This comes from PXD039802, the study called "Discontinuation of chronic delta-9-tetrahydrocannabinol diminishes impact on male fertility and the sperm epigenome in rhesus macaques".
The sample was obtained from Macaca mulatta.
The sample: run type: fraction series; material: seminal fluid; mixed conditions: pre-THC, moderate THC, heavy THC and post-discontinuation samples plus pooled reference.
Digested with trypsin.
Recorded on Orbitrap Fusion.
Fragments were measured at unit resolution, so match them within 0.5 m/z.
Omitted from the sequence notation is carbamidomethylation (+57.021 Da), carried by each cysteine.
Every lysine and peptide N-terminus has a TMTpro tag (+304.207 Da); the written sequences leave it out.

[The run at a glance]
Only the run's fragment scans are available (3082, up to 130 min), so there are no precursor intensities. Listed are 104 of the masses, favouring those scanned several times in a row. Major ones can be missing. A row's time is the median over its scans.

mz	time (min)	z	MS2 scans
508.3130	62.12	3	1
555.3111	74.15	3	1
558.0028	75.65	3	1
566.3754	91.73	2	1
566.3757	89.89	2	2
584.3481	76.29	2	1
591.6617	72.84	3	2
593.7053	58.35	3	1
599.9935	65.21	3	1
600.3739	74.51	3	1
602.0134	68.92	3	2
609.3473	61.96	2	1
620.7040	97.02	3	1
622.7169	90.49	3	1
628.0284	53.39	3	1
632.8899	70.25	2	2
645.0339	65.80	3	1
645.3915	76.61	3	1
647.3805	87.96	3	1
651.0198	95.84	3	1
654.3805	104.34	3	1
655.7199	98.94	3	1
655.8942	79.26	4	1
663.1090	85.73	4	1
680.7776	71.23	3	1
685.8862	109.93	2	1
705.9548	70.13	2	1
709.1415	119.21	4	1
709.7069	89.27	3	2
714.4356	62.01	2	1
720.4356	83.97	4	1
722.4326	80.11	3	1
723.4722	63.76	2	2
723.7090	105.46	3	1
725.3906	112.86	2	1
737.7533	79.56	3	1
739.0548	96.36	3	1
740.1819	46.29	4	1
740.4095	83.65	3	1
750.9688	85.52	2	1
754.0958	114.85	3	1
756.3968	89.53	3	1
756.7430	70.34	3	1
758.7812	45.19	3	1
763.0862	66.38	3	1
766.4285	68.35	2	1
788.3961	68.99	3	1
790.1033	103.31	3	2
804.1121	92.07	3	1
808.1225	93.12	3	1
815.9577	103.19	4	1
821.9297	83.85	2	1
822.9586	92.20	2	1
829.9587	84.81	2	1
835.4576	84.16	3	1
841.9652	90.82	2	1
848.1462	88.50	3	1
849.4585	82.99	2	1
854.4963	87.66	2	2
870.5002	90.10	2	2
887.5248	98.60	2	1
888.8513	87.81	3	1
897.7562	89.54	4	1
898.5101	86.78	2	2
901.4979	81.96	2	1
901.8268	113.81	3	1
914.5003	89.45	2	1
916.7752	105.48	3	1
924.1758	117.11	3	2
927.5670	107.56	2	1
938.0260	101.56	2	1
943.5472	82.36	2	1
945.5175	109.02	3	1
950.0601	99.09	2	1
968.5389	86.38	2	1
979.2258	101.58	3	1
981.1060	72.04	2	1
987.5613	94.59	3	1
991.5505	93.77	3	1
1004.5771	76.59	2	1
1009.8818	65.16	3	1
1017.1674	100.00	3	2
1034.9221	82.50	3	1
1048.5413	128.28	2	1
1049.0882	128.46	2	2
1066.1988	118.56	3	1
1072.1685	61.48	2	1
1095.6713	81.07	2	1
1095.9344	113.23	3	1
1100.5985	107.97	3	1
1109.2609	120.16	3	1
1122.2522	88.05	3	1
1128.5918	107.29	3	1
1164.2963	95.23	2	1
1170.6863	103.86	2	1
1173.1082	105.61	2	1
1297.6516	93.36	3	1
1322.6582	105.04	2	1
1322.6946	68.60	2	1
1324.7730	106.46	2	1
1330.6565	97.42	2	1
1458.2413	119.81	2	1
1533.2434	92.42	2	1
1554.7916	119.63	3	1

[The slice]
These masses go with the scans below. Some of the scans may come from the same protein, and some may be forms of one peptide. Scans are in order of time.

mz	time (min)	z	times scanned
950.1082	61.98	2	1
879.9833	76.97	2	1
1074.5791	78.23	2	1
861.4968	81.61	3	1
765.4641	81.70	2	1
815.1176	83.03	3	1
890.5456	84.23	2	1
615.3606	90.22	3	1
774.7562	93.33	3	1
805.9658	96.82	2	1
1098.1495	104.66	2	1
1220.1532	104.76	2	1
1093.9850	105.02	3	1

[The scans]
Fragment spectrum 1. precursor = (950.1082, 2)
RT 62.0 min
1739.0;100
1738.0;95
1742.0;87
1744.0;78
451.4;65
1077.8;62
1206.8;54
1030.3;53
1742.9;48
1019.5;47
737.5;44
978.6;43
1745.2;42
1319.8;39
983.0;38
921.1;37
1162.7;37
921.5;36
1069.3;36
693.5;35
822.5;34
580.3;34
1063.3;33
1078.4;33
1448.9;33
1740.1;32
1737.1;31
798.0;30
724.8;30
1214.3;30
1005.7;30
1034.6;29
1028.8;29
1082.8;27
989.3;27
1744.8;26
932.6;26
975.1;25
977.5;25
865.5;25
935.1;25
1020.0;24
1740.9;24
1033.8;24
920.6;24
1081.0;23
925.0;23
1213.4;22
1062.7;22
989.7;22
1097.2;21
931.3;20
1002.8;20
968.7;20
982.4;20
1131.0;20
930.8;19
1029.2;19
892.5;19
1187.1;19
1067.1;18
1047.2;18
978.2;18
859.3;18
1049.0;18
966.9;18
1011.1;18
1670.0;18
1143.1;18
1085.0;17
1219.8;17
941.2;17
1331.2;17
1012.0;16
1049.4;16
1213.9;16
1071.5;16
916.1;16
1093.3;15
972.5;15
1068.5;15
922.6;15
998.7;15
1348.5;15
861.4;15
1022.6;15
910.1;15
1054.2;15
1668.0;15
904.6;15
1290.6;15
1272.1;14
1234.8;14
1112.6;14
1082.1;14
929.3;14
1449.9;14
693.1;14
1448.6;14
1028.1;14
Suggested sequence: KQLVEIEK
ID confidence: high, 99%
Lower-ranked matches: none
Source protein: Peptidase S1 domain-containing protein (EGK_12957, G7NQN4)
Marked peaks: 451.4 y1 | 580.3 y2 | 693.5 y3 | 822.5 y4 | 921.5 y5 | 1034.6 y6 | 1162.7 y7 | 737.5 b1 | 865.5 b2 | 978.6 b3 | 1077.8 b4 | 1206.8 b5 | 1319.8 b6 | 1448.9 b7 | 941.2 parent-H2O++ | 922.6 y5 isotope | 1449.9 b7 isotope

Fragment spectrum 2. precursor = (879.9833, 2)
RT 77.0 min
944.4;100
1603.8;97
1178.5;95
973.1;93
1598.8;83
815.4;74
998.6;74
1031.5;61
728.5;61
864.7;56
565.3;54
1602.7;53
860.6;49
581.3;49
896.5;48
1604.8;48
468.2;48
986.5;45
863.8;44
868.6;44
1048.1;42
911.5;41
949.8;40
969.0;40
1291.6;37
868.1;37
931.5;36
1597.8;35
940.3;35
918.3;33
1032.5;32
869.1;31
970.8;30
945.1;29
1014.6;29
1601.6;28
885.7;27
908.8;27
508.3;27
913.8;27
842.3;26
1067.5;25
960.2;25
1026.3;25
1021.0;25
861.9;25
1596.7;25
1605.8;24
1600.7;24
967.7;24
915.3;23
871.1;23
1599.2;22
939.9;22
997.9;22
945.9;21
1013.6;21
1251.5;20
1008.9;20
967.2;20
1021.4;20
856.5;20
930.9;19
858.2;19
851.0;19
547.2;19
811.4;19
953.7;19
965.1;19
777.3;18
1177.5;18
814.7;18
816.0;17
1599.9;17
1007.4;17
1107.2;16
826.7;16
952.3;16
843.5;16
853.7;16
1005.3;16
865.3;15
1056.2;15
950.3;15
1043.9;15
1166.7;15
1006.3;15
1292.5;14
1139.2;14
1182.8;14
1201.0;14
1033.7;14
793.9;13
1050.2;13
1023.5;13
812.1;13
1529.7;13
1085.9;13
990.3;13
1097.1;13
Suggested sequence: no confident match

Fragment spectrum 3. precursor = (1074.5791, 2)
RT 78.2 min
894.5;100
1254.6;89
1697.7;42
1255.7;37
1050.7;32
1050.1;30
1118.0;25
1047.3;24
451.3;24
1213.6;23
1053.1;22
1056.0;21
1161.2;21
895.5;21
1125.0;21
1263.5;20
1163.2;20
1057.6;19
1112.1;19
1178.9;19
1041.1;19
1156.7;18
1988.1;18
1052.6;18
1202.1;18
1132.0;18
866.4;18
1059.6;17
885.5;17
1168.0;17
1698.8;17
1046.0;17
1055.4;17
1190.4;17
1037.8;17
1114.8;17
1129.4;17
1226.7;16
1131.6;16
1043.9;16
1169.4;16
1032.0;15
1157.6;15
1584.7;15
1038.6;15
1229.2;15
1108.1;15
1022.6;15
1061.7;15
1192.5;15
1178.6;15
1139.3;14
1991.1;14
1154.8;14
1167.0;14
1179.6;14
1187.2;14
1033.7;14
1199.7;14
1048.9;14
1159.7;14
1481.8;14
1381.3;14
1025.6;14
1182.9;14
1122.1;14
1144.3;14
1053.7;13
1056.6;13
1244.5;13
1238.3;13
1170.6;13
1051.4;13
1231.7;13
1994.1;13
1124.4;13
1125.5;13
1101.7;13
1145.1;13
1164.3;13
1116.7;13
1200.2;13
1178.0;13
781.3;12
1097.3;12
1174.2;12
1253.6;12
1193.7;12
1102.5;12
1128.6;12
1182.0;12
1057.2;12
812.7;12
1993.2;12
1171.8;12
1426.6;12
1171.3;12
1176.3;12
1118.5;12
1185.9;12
Suggested sequence: ACMGGLPSNAYSAIK
ID confidence: high, 99%
Lower-ranked matches: none
Source protein: Cathepsin F (EGK_05961, G7NC50)
Marked peaks: 451.3 y1 | 885.5 y5 | 1157.6 y8 | 1254.6 y9 | 1481.8 y12 | 781.3 b5 | 894.5 b6 | 1192.5 b9 | 1263.5 b10 | 1426.6 b11 | 1584.7 b13 | 1697.7 b14 | 866.4 a6 | 895.5 b6 isotope | 1193.7 b9 isotope | 1255.7 y9 isotope | 1698.8 b14 isotope

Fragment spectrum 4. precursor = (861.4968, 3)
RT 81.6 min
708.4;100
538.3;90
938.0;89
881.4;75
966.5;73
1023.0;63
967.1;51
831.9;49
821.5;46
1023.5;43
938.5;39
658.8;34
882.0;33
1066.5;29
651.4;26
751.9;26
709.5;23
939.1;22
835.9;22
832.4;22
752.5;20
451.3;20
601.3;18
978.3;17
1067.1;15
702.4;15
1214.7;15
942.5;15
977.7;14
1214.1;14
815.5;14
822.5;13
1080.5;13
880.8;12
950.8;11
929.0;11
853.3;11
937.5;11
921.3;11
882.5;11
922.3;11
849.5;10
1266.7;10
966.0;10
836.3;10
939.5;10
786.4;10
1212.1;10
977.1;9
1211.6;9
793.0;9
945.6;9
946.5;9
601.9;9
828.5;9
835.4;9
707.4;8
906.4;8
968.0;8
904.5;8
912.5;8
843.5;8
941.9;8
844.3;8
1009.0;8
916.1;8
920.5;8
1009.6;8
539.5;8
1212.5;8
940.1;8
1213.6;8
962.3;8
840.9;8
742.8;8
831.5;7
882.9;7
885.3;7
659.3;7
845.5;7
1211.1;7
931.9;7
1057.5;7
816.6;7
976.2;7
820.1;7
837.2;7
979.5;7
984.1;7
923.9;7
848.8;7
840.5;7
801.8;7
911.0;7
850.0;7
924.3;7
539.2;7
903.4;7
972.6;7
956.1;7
Suggested sequence: KFTTDDSVCVLGISK
ID confidence: high, 99%
Lower-ranked matches: none
Source protein: ATP-dependent 6-phosphofructokinase (PFKP, H9FVT1)
Marked peaks: 451.3 y1 | 538.3 y2 | 651.4 y3 | 708.4 y4 | 821.5 y5 | 1266.7 y9 | 601.3 b5++ | 658.8 b6++ | 702.4 b7++ | 751.9 b8++ | 831.9 b9++ | 881.4 b10++ | 938.0 b11++ | 966.5 b12++ | 1023.0 b13++ | 1066.5 b14++ | 539.2 y2 isotope | 822.5 y5 isotope

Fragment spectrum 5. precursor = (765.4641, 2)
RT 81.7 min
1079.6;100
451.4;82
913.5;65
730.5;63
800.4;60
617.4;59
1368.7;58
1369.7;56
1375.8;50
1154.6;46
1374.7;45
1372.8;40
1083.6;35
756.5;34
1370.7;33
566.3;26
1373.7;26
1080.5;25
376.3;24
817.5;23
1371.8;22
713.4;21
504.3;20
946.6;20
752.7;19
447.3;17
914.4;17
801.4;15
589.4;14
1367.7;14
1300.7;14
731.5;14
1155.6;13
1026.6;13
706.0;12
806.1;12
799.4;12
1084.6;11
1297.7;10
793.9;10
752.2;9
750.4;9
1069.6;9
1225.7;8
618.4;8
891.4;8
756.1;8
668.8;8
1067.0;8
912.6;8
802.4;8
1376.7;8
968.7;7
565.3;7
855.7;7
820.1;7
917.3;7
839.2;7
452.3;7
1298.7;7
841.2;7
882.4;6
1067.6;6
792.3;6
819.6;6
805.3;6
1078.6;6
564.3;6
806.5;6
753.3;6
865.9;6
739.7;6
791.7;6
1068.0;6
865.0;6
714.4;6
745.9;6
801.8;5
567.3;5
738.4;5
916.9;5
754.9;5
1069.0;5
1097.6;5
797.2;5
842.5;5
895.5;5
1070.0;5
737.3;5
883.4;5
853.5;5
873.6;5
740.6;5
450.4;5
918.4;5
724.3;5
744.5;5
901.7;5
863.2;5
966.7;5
Suggested sequence: AAGILSFDK
ID confidence: high, 99%
Lower-ranked matches: none
Source protein: Peptidase S1 domain-containing protein (EGK_12957, G7NQN4)
Marked peaks: 451.4 y1 | 566.3 y2 | 713.4 y3 | 800.4 y4 | 913.5 y5 | 1026.6 y6 | 1083.6 y7 | 1154.6 y8 | 376.3 b1 | 447.3 b2 | 504.3 b3 | 617.4 b4 | 730.5 b5 | 817.5 b6 | 1079.6 b8 | 895.5 y5-H2O | 946.6 b7-H2O | 756.5 parent-H2O++ | 452.3 y1 isotope | 567.3 y2 isotope | 618.4 b4 isotope | 714.4 y3 isotope | 731.5 b5 isotope | 801.4 y4 isotope | 914.4 y5 isotope | 1080.5 b8 isotope | 1084.6 y7 isotope | 1155.6 y8 isotope

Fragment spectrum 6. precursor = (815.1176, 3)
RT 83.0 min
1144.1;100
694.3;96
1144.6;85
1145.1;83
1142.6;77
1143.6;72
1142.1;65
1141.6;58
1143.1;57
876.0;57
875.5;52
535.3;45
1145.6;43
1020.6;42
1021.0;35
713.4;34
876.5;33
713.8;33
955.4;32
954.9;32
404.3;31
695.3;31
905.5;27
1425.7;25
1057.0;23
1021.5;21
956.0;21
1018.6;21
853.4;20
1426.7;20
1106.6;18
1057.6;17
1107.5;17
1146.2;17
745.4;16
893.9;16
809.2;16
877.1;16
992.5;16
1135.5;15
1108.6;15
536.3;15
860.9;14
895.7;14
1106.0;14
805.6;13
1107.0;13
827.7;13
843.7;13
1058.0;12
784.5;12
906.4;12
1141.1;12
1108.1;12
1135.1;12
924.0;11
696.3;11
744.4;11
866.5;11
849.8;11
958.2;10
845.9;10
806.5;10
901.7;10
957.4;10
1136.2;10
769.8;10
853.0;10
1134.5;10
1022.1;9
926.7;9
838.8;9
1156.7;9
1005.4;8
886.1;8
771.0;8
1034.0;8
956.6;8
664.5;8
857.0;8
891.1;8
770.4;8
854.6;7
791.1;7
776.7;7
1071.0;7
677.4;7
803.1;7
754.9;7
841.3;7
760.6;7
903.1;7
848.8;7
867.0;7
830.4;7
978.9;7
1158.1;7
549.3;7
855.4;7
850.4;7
Suggested sequence: VMPICLPSKDYAEVGR
ID confidence: high, 99%
Lower-ranked matches: none
Source protein: Peptidase S1 domain-containing protein (EGK_12957, G7NQN4)
Marked peaks: 694.3 y6 | 1425.7 y10 | 713.4 y10++ | 769.8 y11++ | 849.8 y12++ | 955.4 y14++ | 1020.6 y15++ | 404.3 b1 | 535.3 b2 | 745.4 b4 | 905.5 b5 | 1018.6 b6 | 876.0 b10++ | 992.5 b12++ | 1057.0 b13++ | 1106.6 b14++ | 1135.1 b15++ | 866.5 b10-H2O++ | 536.3 b2 isotope | 695.3 y6 isotope | 1426.7 y10 isotope

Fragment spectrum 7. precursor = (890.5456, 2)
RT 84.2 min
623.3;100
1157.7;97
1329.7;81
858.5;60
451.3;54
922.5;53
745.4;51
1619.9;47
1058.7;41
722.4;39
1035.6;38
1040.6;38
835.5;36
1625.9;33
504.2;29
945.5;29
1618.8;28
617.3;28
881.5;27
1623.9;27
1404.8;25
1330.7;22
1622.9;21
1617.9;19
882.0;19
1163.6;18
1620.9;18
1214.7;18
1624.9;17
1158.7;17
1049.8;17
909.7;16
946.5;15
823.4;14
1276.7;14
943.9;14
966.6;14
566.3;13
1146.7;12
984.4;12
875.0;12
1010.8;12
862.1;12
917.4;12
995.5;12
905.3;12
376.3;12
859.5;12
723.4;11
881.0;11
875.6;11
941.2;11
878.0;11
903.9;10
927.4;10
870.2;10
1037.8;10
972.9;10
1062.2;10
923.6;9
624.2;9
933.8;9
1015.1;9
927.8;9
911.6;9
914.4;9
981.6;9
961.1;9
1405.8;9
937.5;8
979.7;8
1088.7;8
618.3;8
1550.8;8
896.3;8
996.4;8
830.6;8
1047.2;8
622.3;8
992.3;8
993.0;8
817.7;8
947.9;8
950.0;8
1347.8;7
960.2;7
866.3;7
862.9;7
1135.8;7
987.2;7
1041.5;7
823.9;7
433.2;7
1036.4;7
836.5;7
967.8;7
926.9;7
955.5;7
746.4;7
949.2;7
Suggested sequence: AGALQLSLVGDK
ID confidence: high, 99%
Lower-ranked matches: none
Source protein: Phospholipid transfer protein (PLTP, F6RAY8)
Marked peaks: 451.3 y1 | 566.3 y2 | 623.3 y3 | 722.4 y4 | 835.5 y5 | 922.5 y6 | 1035.6 y7 | 1163.6 y8 | 1276.7 y9 | 1347.8 y10 | 1404.8 y11 | 376.3 b1 | 433.2 b2 | 504.2 b3 | 617.3 b4 | 745.4 b5 | 858.5 b6 | 945.5 b7 | 1058.7 b8 | 1157.7 b9 | 1214.7 b10 | 1329.7 b11 | 1146.7 y8-NH3 | 1040.6 b8-H2O | 830.6 a6 | 881.5 parent-H2O++ | 618.3 b4 isotope | 624.2 y3 isotope | 723.4 y4 isotope | 746.4 b5 isotope | 836.5 y5 isotope | 859.5 b6 isotope | 923.6 y6 isotope | 946.5 b7 isotope | 1036.4 y7 isotope | 1041.5 b8-H2O isotope | 1158.7 b9 isotope | 1330.7 b11 isotope | 1405.8 y11 isotope

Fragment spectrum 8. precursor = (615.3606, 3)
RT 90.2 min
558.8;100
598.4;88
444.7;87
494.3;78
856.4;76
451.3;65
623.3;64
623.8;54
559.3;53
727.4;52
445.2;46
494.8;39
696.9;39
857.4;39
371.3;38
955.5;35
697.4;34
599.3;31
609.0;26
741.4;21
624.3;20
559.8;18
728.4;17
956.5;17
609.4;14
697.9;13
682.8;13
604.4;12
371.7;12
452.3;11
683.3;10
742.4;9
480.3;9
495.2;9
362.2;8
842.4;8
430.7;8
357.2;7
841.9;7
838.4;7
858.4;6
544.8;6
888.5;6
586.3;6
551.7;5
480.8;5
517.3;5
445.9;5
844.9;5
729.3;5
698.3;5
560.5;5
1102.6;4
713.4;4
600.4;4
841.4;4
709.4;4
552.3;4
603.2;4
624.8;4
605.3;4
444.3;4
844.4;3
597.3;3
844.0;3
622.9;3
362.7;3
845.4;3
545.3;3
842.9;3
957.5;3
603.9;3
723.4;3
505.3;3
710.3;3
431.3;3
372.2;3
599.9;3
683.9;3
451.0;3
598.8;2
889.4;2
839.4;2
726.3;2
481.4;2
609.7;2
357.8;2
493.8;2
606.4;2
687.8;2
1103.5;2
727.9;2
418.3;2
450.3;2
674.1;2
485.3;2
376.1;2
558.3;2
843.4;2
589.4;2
Suggested sequence: LVSHFVEEFK selected as M+1
ID confidence: fairly high, 90%
Lower-ranked matches: none
Source protein: Heat shock 70 kDa protein 1-like (HSPA1L, F7CZ86)
Marked peaks: 451.3 y1 | 598.4 y2 | 727.4 y3 | 856.4 y4 | 955.5 y5 | 1102.6 y6 | 551.7 y6++ | 418.3 b1 | 517.3 b2 | 604.4 b3 | 741.4 b4 | 371.3 b4++ | 888.5 b5 | 444.7 b5++ | 494.3 b6++ | 558.8 b7++ | 623.3 b8++ | 696.9 b9++ | 709.4 y3-H2O | 723.4 b4-H2O | 609.0 parent-H2O+++ | 452.3 y1 isotope | 605.3 b3 isotope | 742.4 b4 isotope | 857.4 y4 isotope | 889.4 b5 isotope | 956.5 y5 isotope | 1103.5 y6 isotope

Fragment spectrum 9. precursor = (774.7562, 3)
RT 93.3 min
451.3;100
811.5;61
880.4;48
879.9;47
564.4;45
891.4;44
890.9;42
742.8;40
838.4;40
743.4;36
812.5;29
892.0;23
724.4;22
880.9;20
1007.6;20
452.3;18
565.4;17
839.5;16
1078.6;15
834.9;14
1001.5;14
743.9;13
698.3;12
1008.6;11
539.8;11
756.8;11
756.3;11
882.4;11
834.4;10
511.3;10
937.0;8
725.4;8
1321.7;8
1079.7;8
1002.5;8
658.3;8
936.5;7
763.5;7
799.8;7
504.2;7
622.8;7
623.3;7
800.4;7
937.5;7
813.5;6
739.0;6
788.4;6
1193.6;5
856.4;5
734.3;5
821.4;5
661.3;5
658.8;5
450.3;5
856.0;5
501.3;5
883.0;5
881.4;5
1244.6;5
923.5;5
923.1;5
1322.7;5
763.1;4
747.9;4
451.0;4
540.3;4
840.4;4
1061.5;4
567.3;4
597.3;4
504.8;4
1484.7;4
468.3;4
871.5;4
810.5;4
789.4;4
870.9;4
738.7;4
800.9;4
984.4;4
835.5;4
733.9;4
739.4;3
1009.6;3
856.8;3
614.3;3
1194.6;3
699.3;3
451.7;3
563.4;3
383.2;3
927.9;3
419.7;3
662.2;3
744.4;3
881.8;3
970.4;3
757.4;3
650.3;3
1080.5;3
Suggested sequence: YVMLPVADQYNCIK
ID confidence: high, 99%
Lower-ranked matches: none
Source protein: Peptidase S1 domain-containing protein (EGK_12957, G7NQN4)
Marked peaks: 451.3 y1 | 564.4 y2 | 724.4 y3 | 838.4 y4 | 1001.5 y5 | 1244.6 y7 | 622.8 y7++ | 658.3 y8++ | 756.8 y10++ | 468.3 b1 | 567.3 b2 | 698.3 b3 | 811.5 b4 | 1007.6 b6 | 1078.6 b7 | 539.8 b7++ | 1193.6 b8 | 597.3 b8++ | 1321.7 b9 | 661.3 b9++ | 1484.7 b10 | 742.8 b10++ | 799.8 b11++ | 880.4 b12++ | 937.0 b13++ | 821.4 y4-NH3 | 984.4 y5-NH3 | 565.4 y2 isotope | 699.3 b3 isotope | 725.4 y3 isotope | 812.5 b4 isotope | 839.5 y4 isotope | 1002.5 y5 isotope | 1008.6 b6 isotope | 1079.7 b7 isotope | 1194.6 b8 isotope | 1322.7 b9 isotope

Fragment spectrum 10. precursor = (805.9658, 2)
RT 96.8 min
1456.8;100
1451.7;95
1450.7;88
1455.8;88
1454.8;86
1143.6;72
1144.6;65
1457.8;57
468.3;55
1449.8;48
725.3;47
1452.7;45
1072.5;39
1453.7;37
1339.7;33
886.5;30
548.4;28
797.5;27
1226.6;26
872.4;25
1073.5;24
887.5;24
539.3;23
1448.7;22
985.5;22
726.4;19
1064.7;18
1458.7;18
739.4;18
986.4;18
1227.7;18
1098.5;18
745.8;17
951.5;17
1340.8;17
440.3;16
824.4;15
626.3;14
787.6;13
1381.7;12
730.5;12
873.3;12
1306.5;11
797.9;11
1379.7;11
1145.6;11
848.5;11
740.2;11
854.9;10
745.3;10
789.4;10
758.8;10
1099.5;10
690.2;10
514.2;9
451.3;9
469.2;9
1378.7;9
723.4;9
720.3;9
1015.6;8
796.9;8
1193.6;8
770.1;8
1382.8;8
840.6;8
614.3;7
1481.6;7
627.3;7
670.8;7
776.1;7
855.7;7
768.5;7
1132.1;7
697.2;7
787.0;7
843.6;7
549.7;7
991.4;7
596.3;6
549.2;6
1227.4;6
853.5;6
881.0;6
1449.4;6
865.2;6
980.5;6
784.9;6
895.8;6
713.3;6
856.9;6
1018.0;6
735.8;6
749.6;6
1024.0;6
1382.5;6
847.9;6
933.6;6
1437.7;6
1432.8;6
Suggested sequence: YAGEFLLQIPR
ID confidence: high, 99%
Lower-ranked matches: none
Source protein: Disintegrin and metalloproteinase domain-containing protein 2 (ADAM2, F7HJK0)
Marked peaks: 626.3 y5 | 739.4 y6 | 886.5 y7 | 1015.6 y8 | 1072.5 y9 | 1143.6 y10 | 468.3 b1 | 539.3 b2 | 596.3 b3 | 725.3 b4 | 872.4 b5 | 985.5 b6 | 1098.5 b7 | 1226.6 b8 | 1339.7 b9 | 440.3 a1 | 796.9 parent-H2O++ | 469.2 b1 isotope | 627.3 y5 isotope | 726.4 b4 isotope | 740.2 y6 isotope | 873.3 b5 isotope | 1073.5 y9 isotope | 1099.5 b7 isotope | 1144.6 y10 isotope | 1340.8 b9 isotope

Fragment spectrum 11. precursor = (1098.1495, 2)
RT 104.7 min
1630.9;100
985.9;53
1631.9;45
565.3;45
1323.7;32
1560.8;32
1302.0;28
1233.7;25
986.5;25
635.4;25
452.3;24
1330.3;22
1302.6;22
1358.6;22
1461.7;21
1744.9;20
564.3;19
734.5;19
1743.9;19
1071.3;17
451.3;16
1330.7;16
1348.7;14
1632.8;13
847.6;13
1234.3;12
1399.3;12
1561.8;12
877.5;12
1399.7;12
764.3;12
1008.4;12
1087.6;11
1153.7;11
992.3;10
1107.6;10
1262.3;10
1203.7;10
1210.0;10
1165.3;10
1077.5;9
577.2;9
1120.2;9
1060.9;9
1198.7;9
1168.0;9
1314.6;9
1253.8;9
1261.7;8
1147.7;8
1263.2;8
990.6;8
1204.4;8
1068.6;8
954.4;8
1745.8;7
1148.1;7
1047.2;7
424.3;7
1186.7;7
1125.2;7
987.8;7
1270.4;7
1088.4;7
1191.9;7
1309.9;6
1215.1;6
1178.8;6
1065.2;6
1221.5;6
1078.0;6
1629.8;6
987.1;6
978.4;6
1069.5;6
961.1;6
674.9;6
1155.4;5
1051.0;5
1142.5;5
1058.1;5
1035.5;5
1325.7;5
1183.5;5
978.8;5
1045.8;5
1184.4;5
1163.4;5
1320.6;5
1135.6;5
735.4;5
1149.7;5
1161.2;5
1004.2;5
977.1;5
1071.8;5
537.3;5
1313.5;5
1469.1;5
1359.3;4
Suggested sequence: FIPNTDDQIIVALK
ID confidence: high, 99%
Lower-ranked matches: none
Source protein: Soluble calcium-activated nucleotidase 1 (CANT1, A0A5F8ACC7)
Marked peaks: 451.3 y1 | 564.3 y2 | 635.4 y3 | 734.5 y4 | 847.6 y5 | 1203.7 y8 | 1630.9 y12 | 1743.9 y13 | 452.3 b1 | 565.3 b2 | 877.5 b5 | 1107.6 b7 | 1348.7 b9 | 1461.7 b10 | 1560.8 b11 | 1071.8 y7-NH3 | 1186.7 y8-NH3 | 1330.7 b9-H2O | 424.3 a1 | 537.3 a2 | 1320.6 a9 | 735.4 y4 isotope | 1561.8 b11 isotope

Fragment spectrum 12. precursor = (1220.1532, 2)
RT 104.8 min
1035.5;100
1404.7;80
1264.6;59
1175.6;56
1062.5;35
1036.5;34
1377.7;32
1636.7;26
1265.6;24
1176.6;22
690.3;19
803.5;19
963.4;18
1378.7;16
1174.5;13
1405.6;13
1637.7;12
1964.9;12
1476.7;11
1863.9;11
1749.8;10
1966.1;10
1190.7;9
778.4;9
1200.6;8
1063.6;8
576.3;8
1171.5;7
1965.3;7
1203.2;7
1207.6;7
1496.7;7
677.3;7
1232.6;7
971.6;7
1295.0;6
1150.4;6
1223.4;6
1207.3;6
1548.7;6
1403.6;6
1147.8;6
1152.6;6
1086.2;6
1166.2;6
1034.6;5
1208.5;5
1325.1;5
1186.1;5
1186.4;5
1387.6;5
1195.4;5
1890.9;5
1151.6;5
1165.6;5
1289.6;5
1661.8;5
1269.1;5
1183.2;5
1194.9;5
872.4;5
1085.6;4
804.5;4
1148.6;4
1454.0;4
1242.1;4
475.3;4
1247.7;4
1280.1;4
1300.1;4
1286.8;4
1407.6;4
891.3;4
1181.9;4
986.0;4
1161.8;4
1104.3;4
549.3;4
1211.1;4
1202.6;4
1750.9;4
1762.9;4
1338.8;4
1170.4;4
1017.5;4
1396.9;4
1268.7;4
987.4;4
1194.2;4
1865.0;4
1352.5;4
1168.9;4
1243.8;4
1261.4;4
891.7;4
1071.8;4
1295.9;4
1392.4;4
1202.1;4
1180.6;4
Suggested sequence: GITNLCVIGGDGSLTGANLFR
ID confidence: medium, 80%
Lower-ranked matches: GITNLCVIGGDGSLTGANIFR [very low, 15%]
Source protein: ATP-dependent 6-phosphofructokinase (PFKP, H9FVT1)
Marked peaks, taking the likeliest candidate: 549.3 y4 | 677.3 y6 | 778.4 y7 | 891.3 y8 | 1035.5 y10 | 1150.4 y11 | 1207.6 y12 | 1264.6 y13 | 1377.7 y14 | 1476.7 y15 | 1636.7 y16 | 1749.8 y17 | 1863.9 y18 | 1964.9 y19 | 475.3 b2 | 576.3 b3 | 690.3 b4 | 803.5 b5 | 963.4 b6 | 1062.5 b7 | 1175.6 b8 | 1232.6 b9 | 1289.6 b10 | 1404.7 b11 | 1548.7 b13 | 1661.8 b14 | 1762.9 b15 | 1890.9 b17 | 1017.5 y10-H2O | 1387.6 b11-NH3 | 1034.6 a7 | 1211.1 parent-H2O++ | 804.5 b5 isotope | 1036.5 y10 isotope | 1063.6 b7 isotope | 1151.6 y11 isotope | 1176.6 b8 isotope | 1208.5 y12 isotope | 1265.6 y13 isotope | 1378.7 y14 isotope | 1405.6 b11 isotope | 1637.7 y16 isotope | 1750.9 y17 isotope | 1865.0 y18 isotope

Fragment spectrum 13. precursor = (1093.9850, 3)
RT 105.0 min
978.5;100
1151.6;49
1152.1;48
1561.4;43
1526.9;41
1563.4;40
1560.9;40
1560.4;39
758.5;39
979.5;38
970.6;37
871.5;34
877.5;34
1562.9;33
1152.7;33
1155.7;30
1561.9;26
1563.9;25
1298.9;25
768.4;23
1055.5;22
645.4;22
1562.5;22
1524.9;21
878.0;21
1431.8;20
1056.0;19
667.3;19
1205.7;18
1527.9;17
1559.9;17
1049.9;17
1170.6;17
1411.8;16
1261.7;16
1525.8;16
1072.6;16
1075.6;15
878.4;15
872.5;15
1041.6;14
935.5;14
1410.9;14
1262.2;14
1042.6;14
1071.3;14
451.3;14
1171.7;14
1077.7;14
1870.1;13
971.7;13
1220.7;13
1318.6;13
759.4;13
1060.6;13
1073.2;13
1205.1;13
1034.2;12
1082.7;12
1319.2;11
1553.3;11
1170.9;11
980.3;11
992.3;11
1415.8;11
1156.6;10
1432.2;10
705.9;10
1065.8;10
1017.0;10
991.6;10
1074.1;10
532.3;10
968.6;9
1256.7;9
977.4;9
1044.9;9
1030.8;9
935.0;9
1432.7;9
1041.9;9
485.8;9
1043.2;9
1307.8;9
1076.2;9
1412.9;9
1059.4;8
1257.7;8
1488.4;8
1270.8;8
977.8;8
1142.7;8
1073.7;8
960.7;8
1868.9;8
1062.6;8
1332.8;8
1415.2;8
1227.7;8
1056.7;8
Suggested sequence: LNIIIVAEGAIDTQNKPITSEK
ID confidence: high, 99%
Lower-ranked matches: none
Source protein: ATP-dependent 6-phosphofructokinase (PFKP, H9FVT1)
Marked peaks: 451.3 y1 | 667.3 y3 | 768.4 y4 | 978.5 y6 | 1410.9 y7 | 1524.9 y8 | 877.5 y10++ | 1868.9 y11 | 935.0 y11++ | 991.6 y12++ | 1055.5 y14++ | 1155.7 y16++ | 1205.1 y17++ | 1261.7 y18++ | 1431.8 y21++ | 532.3 b2 | 645.4 b3 | 758.5 b4 | 871.5 b5 | 970.6 b6 | 1041.6 b7 | 1170.6 b8 | 1227.7 b9 | 1411.8 b11 | 1526.9 b12 | 1870.1 b15 | 1151.6 b16++ | 1256.7 b18++ | 1415.8 b21++ | 1270.8 a10 | 1142.7 a8 or b16-H2O++ | 759.4 b4 isotope | 872.5 b5 isotope | 971.7 b6 isotope | 979.5 y6 isotope | 1412.9 b11 isotope | 1525.8 y8 isotope | 1527.9 b12 isotope

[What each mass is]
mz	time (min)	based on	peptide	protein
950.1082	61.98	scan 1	KQLVEIEK	Peptidase S1 domain-containing protein (G7NQN4)
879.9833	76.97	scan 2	unknown	-
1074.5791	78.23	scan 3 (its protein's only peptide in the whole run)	ACMGGLPSNAYSAIK	Cathepsin F (G7NC50) (rests on one peptide)
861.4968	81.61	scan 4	KFTTDDSVCVLGISK	PFKP
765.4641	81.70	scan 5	AAGILSFDK	Peptidase S1 domain-containing protein (G7NQN4)
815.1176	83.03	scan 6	VMPICLPSKDYAEVGR	Peptidase S1 domain-containing protein (G7NQN4)
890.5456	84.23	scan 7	AGALQLSLVGDK	PLTP
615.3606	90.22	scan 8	LVSHFVEEFK selected as M+1	HSPA1L
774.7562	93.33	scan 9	YVMLPVADQYNCIK	Peptidase S1 domain-containing protein (G7NQN4)
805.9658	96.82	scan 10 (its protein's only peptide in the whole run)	YAGEFLLQIPR	ADAM2 (rests on one peptide)
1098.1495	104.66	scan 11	FIPNTDDQIIVALK	CANT1
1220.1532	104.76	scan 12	GITNLCVIGGDGSLTGANLFR (I or L uncertain)	PFKP
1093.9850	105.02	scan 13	LNIIIVAEGAIDTQNKPITSEK	PFKP

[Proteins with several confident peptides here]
- Scans 1, 5, 6 and 9: 4 peptides of Peptidase S1 domain-containing protein (EGK_12957, G7NQN4). These scans cover residues 209-216, 243-258, 279-292 and 352-360 of its 387 residues.
- Scans 4, 12 and 13: 3 peptides of ATP-dependent 6-phosphofructokinase (PFKP, H9FVT1). These scans cover residues 118-138, 266-287 and 710-724 of its 784 residues.